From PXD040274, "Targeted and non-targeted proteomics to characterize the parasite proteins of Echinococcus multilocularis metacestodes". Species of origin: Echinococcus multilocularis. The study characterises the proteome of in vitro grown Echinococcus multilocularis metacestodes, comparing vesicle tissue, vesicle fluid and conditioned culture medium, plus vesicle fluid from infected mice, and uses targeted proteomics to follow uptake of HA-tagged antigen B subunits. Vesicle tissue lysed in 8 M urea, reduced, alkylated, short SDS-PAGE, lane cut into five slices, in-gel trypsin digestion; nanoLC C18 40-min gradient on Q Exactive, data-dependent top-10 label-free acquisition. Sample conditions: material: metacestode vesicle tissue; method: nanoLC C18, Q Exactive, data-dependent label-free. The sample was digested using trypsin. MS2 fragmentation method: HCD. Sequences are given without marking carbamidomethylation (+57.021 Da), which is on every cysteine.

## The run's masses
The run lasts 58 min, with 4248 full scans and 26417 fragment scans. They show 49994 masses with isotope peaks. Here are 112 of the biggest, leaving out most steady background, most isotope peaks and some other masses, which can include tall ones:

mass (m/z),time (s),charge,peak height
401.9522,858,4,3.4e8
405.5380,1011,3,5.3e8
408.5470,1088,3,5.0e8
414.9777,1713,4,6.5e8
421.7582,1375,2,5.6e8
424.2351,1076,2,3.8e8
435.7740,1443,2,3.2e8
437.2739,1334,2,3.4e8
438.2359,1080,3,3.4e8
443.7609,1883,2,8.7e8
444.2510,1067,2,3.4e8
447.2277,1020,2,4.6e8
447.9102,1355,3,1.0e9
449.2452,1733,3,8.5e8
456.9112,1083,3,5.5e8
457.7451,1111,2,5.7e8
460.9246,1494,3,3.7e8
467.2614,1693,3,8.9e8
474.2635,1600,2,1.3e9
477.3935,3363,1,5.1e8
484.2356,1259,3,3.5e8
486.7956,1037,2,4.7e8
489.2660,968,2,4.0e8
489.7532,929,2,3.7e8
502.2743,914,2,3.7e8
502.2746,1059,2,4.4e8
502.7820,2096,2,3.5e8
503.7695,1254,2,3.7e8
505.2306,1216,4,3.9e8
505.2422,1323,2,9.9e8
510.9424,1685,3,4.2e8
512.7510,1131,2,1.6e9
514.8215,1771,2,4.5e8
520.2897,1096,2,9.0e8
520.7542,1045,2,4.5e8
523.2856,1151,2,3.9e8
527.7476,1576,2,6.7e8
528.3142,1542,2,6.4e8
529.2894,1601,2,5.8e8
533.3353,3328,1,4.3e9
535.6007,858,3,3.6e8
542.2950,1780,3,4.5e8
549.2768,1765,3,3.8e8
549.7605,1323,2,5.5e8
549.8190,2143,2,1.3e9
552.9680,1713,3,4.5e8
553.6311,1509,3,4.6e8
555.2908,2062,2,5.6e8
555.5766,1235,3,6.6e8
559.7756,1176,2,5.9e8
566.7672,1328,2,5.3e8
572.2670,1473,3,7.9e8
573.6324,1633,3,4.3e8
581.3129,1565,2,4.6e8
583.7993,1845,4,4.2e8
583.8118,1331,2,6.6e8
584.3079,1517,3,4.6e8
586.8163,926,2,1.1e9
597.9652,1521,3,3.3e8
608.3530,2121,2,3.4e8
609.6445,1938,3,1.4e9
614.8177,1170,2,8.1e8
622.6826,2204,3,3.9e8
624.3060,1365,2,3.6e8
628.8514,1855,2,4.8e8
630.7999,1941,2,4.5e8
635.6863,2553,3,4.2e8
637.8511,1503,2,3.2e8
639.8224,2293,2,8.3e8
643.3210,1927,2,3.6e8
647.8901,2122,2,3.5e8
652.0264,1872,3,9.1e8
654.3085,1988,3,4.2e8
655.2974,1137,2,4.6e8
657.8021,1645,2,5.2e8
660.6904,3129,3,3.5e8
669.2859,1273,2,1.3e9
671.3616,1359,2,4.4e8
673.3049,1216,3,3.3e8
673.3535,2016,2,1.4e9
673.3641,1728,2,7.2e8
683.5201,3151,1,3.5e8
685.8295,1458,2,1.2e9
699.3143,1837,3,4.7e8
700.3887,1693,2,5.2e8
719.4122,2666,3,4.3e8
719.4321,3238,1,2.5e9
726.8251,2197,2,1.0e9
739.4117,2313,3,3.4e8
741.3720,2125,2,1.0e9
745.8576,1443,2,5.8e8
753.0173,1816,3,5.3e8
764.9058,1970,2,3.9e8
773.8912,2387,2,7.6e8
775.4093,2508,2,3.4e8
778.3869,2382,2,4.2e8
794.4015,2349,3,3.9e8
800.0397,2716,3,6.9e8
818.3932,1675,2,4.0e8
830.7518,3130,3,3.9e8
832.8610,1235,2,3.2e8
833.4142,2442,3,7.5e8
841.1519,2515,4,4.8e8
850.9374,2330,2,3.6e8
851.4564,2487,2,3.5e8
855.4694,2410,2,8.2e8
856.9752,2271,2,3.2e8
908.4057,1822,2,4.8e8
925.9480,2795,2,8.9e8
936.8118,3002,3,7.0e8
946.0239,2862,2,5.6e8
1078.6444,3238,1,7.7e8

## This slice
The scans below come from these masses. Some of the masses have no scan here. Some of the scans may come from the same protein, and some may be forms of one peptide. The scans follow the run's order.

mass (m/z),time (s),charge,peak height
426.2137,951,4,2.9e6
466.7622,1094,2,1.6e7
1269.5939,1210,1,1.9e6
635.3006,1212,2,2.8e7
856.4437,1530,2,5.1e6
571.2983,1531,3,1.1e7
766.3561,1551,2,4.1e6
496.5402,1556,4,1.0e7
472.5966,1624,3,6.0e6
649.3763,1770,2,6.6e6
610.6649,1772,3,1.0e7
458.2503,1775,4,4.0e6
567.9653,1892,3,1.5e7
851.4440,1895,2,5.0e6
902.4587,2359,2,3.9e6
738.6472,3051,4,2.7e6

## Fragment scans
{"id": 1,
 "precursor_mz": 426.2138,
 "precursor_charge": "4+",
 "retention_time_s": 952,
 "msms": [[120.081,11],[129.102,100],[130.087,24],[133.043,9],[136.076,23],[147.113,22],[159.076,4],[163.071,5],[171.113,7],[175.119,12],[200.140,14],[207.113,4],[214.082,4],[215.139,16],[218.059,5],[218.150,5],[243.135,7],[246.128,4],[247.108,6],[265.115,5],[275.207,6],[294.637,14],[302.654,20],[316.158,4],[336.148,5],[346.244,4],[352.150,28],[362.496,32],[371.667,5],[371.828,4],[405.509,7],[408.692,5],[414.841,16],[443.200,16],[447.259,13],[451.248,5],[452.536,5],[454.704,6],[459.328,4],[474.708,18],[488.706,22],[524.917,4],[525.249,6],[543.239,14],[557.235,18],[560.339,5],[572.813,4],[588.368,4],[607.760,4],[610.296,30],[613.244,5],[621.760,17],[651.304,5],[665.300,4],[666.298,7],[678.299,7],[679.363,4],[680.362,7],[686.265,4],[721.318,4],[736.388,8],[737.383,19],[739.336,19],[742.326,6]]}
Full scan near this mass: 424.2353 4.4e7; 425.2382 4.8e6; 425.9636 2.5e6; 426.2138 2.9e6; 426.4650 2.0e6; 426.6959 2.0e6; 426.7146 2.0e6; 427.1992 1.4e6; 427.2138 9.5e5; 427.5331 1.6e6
Putative IDs: no confident match

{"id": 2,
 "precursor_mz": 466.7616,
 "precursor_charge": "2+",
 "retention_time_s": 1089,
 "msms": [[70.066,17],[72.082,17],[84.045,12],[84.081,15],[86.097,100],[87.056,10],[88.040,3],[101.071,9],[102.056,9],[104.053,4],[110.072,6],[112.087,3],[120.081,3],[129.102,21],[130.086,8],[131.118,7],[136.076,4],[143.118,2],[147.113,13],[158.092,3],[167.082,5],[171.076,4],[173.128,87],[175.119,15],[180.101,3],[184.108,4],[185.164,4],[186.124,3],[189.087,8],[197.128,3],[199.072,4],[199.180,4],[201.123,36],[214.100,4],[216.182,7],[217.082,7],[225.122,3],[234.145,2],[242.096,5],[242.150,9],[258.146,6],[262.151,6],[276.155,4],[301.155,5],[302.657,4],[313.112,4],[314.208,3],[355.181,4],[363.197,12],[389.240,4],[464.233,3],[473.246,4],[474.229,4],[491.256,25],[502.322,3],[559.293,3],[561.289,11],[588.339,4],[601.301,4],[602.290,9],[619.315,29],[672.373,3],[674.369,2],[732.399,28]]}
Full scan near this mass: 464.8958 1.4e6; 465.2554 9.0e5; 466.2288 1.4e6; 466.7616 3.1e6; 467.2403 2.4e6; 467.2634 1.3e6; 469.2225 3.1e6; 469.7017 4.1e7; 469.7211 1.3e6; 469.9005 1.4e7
Putative IDs:
1. SLLQQTSR (high)
From: Ribosomal protein L3 (EmuJ_000700700, A0A068Y4R5)
Assignments: 84.045 imm(Q-NH3) | 86.097 imm(L/I) | 101.071 imm(Q) | 112.087 imm(R-NH3) | 158.092 y1-NH3 | 171.076 internal TS-H2O | 173.128 a2 | 175.119 y1 | 189.087 internal TS | 201.123 b2 | 242.150 internal LQ | 262.151 y2 | 301.155 y5-H2O²⁺ | 314.208 b3 | 363.197 y3 | 473.246 y4-H2O | 474.229 y4-NH3 | 491.256 y4 | 601.301 y5-H2O | 602.290 y5-NH3 | 619.315 y5 | 732.399 y6

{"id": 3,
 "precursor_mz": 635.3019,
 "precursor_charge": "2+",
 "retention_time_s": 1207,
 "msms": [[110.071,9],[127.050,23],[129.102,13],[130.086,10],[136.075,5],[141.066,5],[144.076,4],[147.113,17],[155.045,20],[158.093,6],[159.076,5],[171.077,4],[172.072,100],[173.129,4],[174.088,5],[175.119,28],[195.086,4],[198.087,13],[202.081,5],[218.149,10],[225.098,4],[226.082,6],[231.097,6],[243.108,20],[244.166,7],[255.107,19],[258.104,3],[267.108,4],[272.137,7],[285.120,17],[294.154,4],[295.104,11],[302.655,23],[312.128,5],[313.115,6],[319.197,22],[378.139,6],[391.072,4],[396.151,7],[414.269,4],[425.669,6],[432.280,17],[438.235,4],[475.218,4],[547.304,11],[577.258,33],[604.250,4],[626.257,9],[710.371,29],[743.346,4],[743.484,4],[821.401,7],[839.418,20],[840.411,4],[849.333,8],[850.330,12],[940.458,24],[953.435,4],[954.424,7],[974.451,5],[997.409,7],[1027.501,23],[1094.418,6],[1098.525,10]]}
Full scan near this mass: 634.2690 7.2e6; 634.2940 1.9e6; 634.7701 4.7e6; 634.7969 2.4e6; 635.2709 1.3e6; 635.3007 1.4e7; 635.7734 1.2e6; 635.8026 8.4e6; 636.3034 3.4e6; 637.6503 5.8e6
Putative IDs:
1. GNASTEYDLTAK (high)
From: Ribosomal protein L3 (EmuJ_000700700, A0A068Y4R5)
Assignments: 129.102 y1-H2O | 130.086 y1-NH3 | 136.075 imm(Y) | 141.066 internal AS-H2O | 144.076 a2 | 147.113 y1 | 155.045 b2-NH3 | 159.076 internal AS | 172.072 b2 | 218.149 y2 | 225.098 b3-H2O | 226.082 b3-NH3 | 231.097 internal TE | 243.108 b3 | 312.128 b4-H2O | 313.115 b4-NH3 | 319.197 y3 | 414.269 y4-H2O | 432.280 y4 | 547.304 y5 | 710.371 y6 | 821.401 y7-H2O | 839.418 y7 | 940.458 y8 | 1027.501 y9 | 1098.525 y10

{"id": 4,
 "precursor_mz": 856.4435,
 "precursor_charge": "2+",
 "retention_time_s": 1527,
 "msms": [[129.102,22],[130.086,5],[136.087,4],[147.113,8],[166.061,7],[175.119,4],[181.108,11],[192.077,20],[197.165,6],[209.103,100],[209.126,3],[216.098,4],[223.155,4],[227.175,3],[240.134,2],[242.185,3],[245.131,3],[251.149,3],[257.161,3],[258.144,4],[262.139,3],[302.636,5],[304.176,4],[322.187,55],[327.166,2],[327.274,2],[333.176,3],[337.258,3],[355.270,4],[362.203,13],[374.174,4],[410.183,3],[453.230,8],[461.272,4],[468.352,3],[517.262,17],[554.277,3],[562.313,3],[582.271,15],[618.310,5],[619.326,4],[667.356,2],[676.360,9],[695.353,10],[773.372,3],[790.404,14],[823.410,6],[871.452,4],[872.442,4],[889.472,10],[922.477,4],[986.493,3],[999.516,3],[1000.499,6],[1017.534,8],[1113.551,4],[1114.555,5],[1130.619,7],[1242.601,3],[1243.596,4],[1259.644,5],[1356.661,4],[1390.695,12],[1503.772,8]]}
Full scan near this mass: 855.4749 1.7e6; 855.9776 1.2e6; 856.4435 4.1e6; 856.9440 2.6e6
Putative IDs:
1. AHIMEIQVNGGTVSQK (high)
From: Ribosomal protein L3 (EmuJ_000700700, A0A068Y4R5)
Assignments: 129.102 y1-H2O | 130.086 y1-NH3 | 147.113 y1 | 181.108 a2 | 209.103 b2 | 216.098 internal SQ | 223.155 internal HI-CO | 245.131 internal IM | 251.149 internal HI | 257.161 y2-H2O | 258.144 y2-NH3 | 304.176 b3-H2O | 322.187 b3 | 362.203 y3 | 374.174 internal IME | 453.230 b4 | 461.272 y4 | 554.277 a5 | 562.313 y5 | 582.271 b5 | 667.356 a6 | 676.360 y7 | 695.353 b6 | 773.372 y8-NH3 | 790.404 y8 | 823.410 b7 | 871.452 y9-H2O | 872.442 y9-NH3 | 889.472 y9 | 922.477 b8 | 999.516 y10-H2O | 1000.499 y10-NH3 | 1017.534 y10 | 1130.619 y11 | 1259.644 y12 | 1390.695 y13 | 1503.772 y14

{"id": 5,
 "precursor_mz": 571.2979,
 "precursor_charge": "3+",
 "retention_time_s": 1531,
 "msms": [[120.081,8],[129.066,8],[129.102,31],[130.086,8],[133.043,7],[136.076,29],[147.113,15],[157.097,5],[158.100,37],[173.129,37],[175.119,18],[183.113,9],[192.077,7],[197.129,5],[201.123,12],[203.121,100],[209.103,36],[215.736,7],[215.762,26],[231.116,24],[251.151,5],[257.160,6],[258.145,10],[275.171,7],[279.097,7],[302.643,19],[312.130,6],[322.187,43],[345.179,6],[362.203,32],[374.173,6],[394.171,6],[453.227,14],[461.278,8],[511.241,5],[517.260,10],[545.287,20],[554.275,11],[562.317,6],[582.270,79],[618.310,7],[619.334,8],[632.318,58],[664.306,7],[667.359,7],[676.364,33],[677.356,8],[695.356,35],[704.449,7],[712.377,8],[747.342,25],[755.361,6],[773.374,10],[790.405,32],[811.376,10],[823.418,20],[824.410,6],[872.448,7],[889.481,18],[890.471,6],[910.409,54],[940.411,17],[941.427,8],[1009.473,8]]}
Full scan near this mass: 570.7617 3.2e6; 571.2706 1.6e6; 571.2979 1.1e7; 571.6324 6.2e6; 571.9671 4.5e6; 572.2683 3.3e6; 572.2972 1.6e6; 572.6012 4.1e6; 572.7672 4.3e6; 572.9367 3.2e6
The same neutral mass as scan 4, at another charge and at about the same time. Recurring here: that scan's b7, y1, y3, y4, y5, y7, y8 and y9.
Putative IDs:
1. AHIMEIQVNGGTVSQK (high)
From: Ribosomal protein L3 (EmuJ_000700700, A0A068Y4R5)
Assignments: 129.102 y1-H2O | 130.086 y1-NH3 | 147.113 y1 | 209.103 b2 | 257.160 y2-H2O | 258.145 y2-NH3 | 275.171 y2 | 322.187 b3 | 345.179 y3-NH3 | 362.203 y3 | 374.173 internal IME | 453.227 b4 | 461.278 y4 | 545.287 y5-NH3 | 554.275 a5 | 562.317 y5 | 582.270 b5 | 619.334 y6 | 667.359 a6 | 676.364 y7 | 695.356 b6 | 773.374 y8-NH3 | 790.405 y8 | 823.418 b7 | 872.448 y9-NH3 | 889.481 y9

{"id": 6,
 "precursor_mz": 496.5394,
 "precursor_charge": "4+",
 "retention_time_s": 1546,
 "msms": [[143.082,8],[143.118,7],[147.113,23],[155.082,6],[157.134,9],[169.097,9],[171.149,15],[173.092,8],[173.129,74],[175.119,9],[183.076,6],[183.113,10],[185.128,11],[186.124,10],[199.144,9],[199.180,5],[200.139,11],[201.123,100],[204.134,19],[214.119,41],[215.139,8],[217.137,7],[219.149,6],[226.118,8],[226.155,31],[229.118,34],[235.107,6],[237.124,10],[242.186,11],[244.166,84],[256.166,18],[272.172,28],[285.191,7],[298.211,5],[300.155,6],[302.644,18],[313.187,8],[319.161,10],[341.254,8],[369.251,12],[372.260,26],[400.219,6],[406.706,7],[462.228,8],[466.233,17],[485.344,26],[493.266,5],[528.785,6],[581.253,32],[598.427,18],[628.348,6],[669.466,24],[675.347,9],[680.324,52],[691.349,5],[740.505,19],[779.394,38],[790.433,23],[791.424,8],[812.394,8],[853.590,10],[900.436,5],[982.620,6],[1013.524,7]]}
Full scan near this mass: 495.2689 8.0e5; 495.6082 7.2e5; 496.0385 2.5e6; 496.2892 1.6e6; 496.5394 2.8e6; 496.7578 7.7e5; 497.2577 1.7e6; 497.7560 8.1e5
Putative IDs:
1. VEAAKEENKELAALIKPK as its M+2 isotope (high)
From: Ribosomal protein L3 (EmuJ_000700700, A0A068Y4R5)
Assignments: 147.113 y1 | 201.123 a2 | 226.155 y2-H2O | 229.118 b2 | 244.166 y2 | 256.166 internal LAA | 298.211 internal ALI | 300.155 b3 | 369.251 internal LAAL | 372.260 y3 | 400.219 internal EAAK | 485.344 y4 | 598.427 y5 | 669.466 y6 | 740.505 y7 | 853.590 y8 | 982.620 y9

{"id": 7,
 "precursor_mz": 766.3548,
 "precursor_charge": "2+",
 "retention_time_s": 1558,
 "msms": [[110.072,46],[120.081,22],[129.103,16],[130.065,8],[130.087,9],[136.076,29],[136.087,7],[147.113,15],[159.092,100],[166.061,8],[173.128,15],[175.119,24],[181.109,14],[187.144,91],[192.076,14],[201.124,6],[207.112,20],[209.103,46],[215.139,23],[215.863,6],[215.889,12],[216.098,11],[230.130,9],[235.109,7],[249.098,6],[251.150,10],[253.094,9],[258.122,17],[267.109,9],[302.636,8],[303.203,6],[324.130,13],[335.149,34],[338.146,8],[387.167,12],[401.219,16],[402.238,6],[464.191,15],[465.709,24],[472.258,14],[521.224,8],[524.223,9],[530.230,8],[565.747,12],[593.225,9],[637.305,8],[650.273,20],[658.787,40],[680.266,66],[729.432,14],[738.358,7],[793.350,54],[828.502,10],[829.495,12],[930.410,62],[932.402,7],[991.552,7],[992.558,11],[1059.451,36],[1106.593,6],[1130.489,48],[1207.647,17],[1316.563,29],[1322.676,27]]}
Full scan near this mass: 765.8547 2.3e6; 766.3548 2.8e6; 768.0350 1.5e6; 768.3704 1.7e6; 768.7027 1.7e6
Putative IDs:
1. TIWAEHLSEECR as its M+1 isotope (high)
From: Ribosomal protein L3 (EmuJ_000700700, A0A068Y4R5)
Assignments: 110.072 imm(H) | 159.092 imm(W) | 173.128 internal LS-CO | 175.119 y1 | 187.144 a2 | 201.124 internal LS | 215.139 b2 | 230.130 internal WA-CO | 249.098 internal EH-H2O | 251.150 internal HL | 258.122 internal WA | 267.109 internal EH | 335.149 y2 | 338.146 internal AEH | 387.167 internal WAE | 401.219 b3 | 464.191 y3 | 465.709 y7²⁺ | 472.258 b4 | 521.224 y8-H2O²⁺ | 524.223 internal WAEH | 530.230 y8²⁺ | 565.747 y9²⁺ | 650.273 y10-NH3²⁺ | 658.787 y10²⁺ | 680.266 y5 | 738.358 b6 | 793.350 y6 | 930.410 y7 | 1059.451 y8 | 1130.489 y9 | 1316.563 y10

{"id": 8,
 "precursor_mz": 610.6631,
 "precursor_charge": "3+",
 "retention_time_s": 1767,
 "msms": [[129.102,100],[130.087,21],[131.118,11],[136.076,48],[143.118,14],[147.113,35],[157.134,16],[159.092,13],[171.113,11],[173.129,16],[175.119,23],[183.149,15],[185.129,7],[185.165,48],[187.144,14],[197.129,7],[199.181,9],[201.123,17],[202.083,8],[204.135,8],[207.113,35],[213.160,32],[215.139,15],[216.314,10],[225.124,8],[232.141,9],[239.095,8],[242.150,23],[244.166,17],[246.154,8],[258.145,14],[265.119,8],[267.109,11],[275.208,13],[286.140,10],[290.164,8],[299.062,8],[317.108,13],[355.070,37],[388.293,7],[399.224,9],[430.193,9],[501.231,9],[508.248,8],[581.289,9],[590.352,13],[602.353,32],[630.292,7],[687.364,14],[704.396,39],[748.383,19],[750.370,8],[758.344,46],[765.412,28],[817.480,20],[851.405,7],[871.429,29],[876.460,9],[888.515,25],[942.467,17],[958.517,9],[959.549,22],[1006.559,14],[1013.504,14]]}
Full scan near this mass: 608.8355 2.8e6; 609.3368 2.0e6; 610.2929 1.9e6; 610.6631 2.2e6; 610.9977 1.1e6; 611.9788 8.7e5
Putative IDs:
1. KWADEAGLAAINSDIKK (high)
From: Ribosomal protein L3 (EmuJ_000700700, A0A068Y4R5)
Assignments: 129.102 y1-H2O | 130.087 y1-NH3 | 147.113 y1 | 159.092 imm(W) | 242.150 internal AGL | 275.208 y2 | 317.108 internal NSD | 388.293 y3 | 430.193 internal INSD | 590.352 y5 | 630.292 b5 | 687.364 y6-NH3 | 704.396 y6 | 758.344 b7 | 817.480 y7 | 871.429 b8 | 888.515 y8 | 942.467 b9 | 959.549 y9 | 1013.504 b10

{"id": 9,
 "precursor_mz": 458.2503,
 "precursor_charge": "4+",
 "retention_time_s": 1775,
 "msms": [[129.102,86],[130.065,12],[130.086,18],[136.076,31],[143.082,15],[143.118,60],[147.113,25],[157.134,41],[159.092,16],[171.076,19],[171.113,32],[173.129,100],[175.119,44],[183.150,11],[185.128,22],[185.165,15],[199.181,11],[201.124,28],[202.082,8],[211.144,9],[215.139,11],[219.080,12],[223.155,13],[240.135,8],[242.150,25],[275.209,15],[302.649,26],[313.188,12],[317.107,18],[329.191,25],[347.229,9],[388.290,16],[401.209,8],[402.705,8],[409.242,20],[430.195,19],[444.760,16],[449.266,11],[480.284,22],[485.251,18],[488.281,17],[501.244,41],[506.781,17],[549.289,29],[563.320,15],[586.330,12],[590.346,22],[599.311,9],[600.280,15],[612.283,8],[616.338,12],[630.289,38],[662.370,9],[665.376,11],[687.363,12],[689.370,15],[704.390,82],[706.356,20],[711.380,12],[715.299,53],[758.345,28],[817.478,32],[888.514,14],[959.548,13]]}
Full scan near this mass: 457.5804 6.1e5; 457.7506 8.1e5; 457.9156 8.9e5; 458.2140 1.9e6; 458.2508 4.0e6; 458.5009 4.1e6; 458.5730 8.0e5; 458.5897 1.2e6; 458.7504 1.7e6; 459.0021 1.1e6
Same neutral mass as scan 8, in a different charge state and at about the same time. Recurring here: that scan's y1, y2, y3, y5, y6, y7, y8 and y9.
Putative IDs:
1. KWADEAGLAAINSDIKK (high)
From: Ribosomal protein L3 (EmuJ_000700700, A0A068Y4R5)
Assignments: 129.102 y1-H2O | 130.086 y1-NH3 | 147.113 y1 | 159.092 imm(W) | 242.150 internal AGL | 275.209 y2 | 313.188 internal AGLA | 317.107 internal NSD | 388.290 y3 | 409.242 y7²⁺ | 430.195 internal INSD | 444.760 y8²⁺ | 480.284 y9²⁺ | 501.244 b4 | 590.346 y5 | 612.283 b5-H2O | 630.289 b5 | 665.376 y13²⁺ | 687.363 y6-NH3 | 704.390 y6 | 758.345 b7 | 817.478 y7 | 888.514 y8 | 959.548 y9
Likely interfering peptide: LSHYPLISDSLK (3+, m/z 458.25): 201.124 b2 | 347.229 y3 | 549.289 y5 | 662.370 y6 | 711.380 b6

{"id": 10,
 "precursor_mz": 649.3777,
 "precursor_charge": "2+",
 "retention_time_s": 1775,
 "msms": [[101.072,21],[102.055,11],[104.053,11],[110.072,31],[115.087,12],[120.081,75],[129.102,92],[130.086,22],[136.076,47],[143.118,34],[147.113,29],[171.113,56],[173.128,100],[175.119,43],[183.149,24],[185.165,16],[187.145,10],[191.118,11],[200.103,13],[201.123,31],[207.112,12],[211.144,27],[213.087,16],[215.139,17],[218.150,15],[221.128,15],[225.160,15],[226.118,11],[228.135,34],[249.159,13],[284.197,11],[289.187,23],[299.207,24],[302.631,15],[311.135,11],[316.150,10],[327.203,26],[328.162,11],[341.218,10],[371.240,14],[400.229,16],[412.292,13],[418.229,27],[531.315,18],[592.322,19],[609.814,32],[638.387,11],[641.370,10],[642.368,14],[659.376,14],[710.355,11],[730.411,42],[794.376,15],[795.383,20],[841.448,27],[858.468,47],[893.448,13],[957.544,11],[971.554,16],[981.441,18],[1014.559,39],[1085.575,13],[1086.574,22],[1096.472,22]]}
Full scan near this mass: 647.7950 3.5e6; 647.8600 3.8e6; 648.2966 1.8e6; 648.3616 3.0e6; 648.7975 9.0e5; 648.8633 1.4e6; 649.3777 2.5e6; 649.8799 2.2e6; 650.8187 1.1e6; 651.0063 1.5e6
Putative IDs:
1. IGLGVQAQIEAAK (high)
From: Ribosomal protein L3 (EmuJ_000700700, A0A068Y4R5)
Assignments: 101.072 imm(Q) | 102.055 imm(E) | 129.102 y1-H2O | 130.086 y1-NH3 | 143.118 a2 | 147.113 y1 | 171.113 b2 | 201.123 y2-NH3 | 218.150 y2 | 228.135 internal GLG | 284.197 b3 | 289.187 y3 | 327.203 internal GLGV | 328.162 internal QAQ | 341.218 b4 | 418.229 y4 | 531.315 y5 | 659.376 y6 | 730.411 y7 | 841.448 y8-NH3 | 858.468 y8 | 957.544 y9 | 1014.559 y10

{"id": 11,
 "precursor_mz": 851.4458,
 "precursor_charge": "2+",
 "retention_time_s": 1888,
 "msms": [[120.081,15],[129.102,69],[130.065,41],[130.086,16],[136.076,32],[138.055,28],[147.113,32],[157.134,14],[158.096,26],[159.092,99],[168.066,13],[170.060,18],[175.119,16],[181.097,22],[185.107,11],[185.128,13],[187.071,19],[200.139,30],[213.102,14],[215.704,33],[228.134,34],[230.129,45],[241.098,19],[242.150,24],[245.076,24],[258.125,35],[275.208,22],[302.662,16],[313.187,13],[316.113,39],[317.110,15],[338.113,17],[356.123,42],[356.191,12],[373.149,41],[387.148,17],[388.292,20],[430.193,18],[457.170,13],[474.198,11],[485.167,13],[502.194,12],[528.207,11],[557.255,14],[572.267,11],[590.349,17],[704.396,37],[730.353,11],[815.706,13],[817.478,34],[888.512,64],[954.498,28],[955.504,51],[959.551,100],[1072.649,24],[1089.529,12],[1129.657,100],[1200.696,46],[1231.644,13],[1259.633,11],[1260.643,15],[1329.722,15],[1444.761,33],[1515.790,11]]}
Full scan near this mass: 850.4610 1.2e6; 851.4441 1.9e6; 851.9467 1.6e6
Against scan 8, this peptide measures about 128.09 Da lighter. Recurring here: scan 8's y1, y2, y3, y5, y6, y7, y8 and y9. Shifted by that mass: that scan's b5 to 502.194 (b4 here).
Putative IDs:
1. WADEAGLAAINSDIKK (high)
From: Ribosomal protein L3 (EmuJ_000700700, A0A068Y4R5)
Assignments: 129.102 y1-H2O | 130.086 y1-NH3 | 147.113 y1 | 157.134 internal LA-CO | 159.092 imm(W) | 185.128 internal LA | 187.071 internal AD | 200.139 internal IN-CO | 228.134 internal IN | 230.129 a2 | 242.150 internal AGL | 245.076 internal DE | 258.125 b2 | 275.208 y2 | 313.187 internal AGLA | 316.113 internal ADE | 317.110 internal NSD | 373.149 b3 | 387.148 internal ADEA | 388.292 y3 | 430.193 internal INSD | 474.198 a4 | 502.194 b4 | 590.349 y5 | 704.396 y6 | 817.478 y7 | 888.512 y8 | 959.551 y9 | 1072.649 y10 | 1129.657 y11 | 1200.696 y12 | 1329.722 y13 | 1444.761 y14 | 1515.790 y15

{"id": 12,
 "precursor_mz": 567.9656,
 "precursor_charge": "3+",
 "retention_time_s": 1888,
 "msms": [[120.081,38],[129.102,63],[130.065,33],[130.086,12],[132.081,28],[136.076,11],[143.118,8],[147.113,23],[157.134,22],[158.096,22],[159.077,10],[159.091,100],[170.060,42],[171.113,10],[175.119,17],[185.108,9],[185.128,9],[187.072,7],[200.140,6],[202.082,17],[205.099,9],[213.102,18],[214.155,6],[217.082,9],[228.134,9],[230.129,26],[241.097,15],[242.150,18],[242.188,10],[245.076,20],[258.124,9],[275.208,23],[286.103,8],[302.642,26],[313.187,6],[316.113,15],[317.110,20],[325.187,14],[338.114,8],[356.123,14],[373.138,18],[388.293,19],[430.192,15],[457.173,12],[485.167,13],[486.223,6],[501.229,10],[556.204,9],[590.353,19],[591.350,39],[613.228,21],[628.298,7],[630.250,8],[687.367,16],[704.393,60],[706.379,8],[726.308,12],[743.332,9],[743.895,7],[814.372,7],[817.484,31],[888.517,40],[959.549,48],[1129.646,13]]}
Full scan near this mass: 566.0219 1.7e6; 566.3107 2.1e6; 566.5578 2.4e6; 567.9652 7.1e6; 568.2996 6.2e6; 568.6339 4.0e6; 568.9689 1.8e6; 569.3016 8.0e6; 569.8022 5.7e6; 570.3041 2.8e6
The same neutral mass as scan 11, in a different charge state and at about the same time. The peaks in common include that scan's y2, y3, y5, y6, y7, y8, y9 and y11.
Putative IDs:
1. WADEAGLAAINSDIKK (high)
From: Ribosomal protein L3 (EmuJ_000700700, A0A068Y4R5)
Assignments: 129.102 y1-H2O | 130.086 y1-NH3 | 147.113 y1 | 159.091 imm(W) | 230.129 a2 | 242.150 internal AGL | 258.124 b2 | 275.208 y2 | 313.187 internal AGLA | 316.113 internal ADE | 317.110 internal NSD | 373.138 internal DEAG | 388.293 y3 | 430.192 internal INSD | 590.353 y5 | 630.250 b6 | 687.367 y6-NH3 | 704.393 y6 | 743.332 b7 | 814.372 b8 | 817.484 y7 | 888.517 y8 | 959.549 y9 | 1129.646 y11

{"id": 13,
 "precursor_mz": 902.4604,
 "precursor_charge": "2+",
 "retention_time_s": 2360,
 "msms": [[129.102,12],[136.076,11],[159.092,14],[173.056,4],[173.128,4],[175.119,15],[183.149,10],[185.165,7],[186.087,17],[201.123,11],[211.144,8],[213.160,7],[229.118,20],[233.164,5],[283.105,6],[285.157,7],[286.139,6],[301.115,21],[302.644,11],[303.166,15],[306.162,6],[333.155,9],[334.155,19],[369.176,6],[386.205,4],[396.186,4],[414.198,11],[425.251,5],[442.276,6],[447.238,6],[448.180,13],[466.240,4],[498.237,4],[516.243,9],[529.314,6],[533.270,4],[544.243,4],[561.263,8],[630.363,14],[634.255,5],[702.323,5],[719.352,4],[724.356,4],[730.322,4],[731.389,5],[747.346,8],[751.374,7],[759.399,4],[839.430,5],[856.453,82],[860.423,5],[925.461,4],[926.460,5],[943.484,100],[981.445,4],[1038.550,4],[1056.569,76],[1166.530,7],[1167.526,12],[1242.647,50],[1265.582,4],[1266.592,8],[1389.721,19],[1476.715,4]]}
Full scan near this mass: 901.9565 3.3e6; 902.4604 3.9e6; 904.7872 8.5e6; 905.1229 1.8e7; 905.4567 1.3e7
Putative IDs: unidentified
Some peaks fit a peptide that may have been co-isolated: LDGQFWLSPETSGPIR (2+, m/z 901.96): 175.119 y1 | 229.118 b2 | 286.139 b3 | 414.198 b4 | 442.276 y4 | 561.263 b5 | 747.346 b6 | 759.399 y7 | 856.453 y8 | 943.484 y9 | 1056.569 y10 | 1242.647 y11 | 1389.721 y12

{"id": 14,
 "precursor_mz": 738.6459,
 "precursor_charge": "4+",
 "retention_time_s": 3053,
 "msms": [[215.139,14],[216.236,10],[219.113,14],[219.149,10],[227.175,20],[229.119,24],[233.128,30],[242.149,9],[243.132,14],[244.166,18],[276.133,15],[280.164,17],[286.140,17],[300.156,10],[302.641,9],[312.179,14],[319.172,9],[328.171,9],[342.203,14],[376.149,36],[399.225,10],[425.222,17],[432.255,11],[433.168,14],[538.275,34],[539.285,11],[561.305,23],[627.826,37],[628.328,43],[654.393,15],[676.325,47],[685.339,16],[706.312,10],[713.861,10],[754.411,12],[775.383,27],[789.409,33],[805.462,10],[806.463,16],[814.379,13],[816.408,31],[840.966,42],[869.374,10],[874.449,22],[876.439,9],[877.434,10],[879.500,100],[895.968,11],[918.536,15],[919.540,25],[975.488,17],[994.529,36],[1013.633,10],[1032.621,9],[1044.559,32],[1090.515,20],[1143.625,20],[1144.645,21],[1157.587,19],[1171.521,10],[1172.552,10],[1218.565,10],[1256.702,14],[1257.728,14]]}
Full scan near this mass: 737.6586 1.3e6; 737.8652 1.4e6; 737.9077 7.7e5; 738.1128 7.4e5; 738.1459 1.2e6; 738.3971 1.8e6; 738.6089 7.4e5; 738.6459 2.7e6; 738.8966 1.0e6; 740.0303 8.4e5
Putative IDs:
1. EVVEPVTILECPPMVIVGIVGYAHTAR as its M+2 isotope (fairly high)
From: Ribosomal protein L3 (EmuJ_000700700, A0A068Y4R5)
Assignments: 229.119 b2 | 538.275 y5-NH3 | 775.383 y7 | 840.966 y16²⁺ | 874.449 y8 | 1044.559 y10 | 1143.625 y11 | 1256.702 y12

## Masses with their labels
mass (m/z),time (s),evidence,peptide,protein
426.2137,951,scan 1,no label,-
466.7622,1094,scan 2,SLLQQTSR,Ribosomal protein L3 (A0A068Y4R5)
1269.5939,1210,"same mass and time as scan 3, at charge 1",GNASTEYDLTAK,Ribosomal protein L3 (A0A068Y4R5)
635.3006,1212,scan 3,GNASTEYDLTAK,Ribosomal protein L3 (A0A068Y4R5)
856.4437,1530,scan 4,AHIMEIQVNGGTVSQK,Ribosomal protein L3 (A0A068Y4R5)
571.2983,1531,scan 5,AHIMEIQVNGGTVSQK,Ribosomal protein L3 (A0A068Y4R5)
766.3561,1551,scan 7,TIWAEHLSEECR as its M+1 isotope,Ribosomal protein L3 (A0A068Y4R5)
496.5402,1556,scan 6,VEAAKEENKELAALIKPK as its M+2 isotope,Ribosomal protein L3 (A0A068Y4R5)
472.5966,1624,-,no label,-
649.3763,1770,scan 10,IGLGVQAQIEAAK,Ribosomal protein L3 (A0A068Y4R5)
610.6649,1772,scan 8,KWADEAGLAAINSDIKK,Ribosomal protein L3 (A0A068Y4R5)
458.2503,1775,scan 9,KWADEAGLAAINSDIKK,Ribosomal protein L3 (A0A068Y4R5)
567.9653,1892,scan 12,WADEAGLAAINSDIKK,Ribosomal protein L3 (A0A068Y4R5)
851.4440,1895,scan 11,WADEAGLAAINSDIKK,Ribosomal protein L3 (A0A068Y4R5)
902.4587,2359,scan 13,no label,-
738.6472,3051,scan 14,EVVEPVTILECPPMVIVGIVGYAHTAR as its M+2 isotope,Ribosomal protein L3 (A0A068Y4R5)

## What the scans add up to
- Scans 2, 3, 4, 5, 6, 7, 8, 9, 10, 11, 12 and 14: 9 peptides of Ribosomal protein L3 (EmuJ_000700700, A0A068Y4R5). These scans cover residues 71-97, 104-115, 136-152, 178-193, 287-329 and 367-374 of its 420 residues.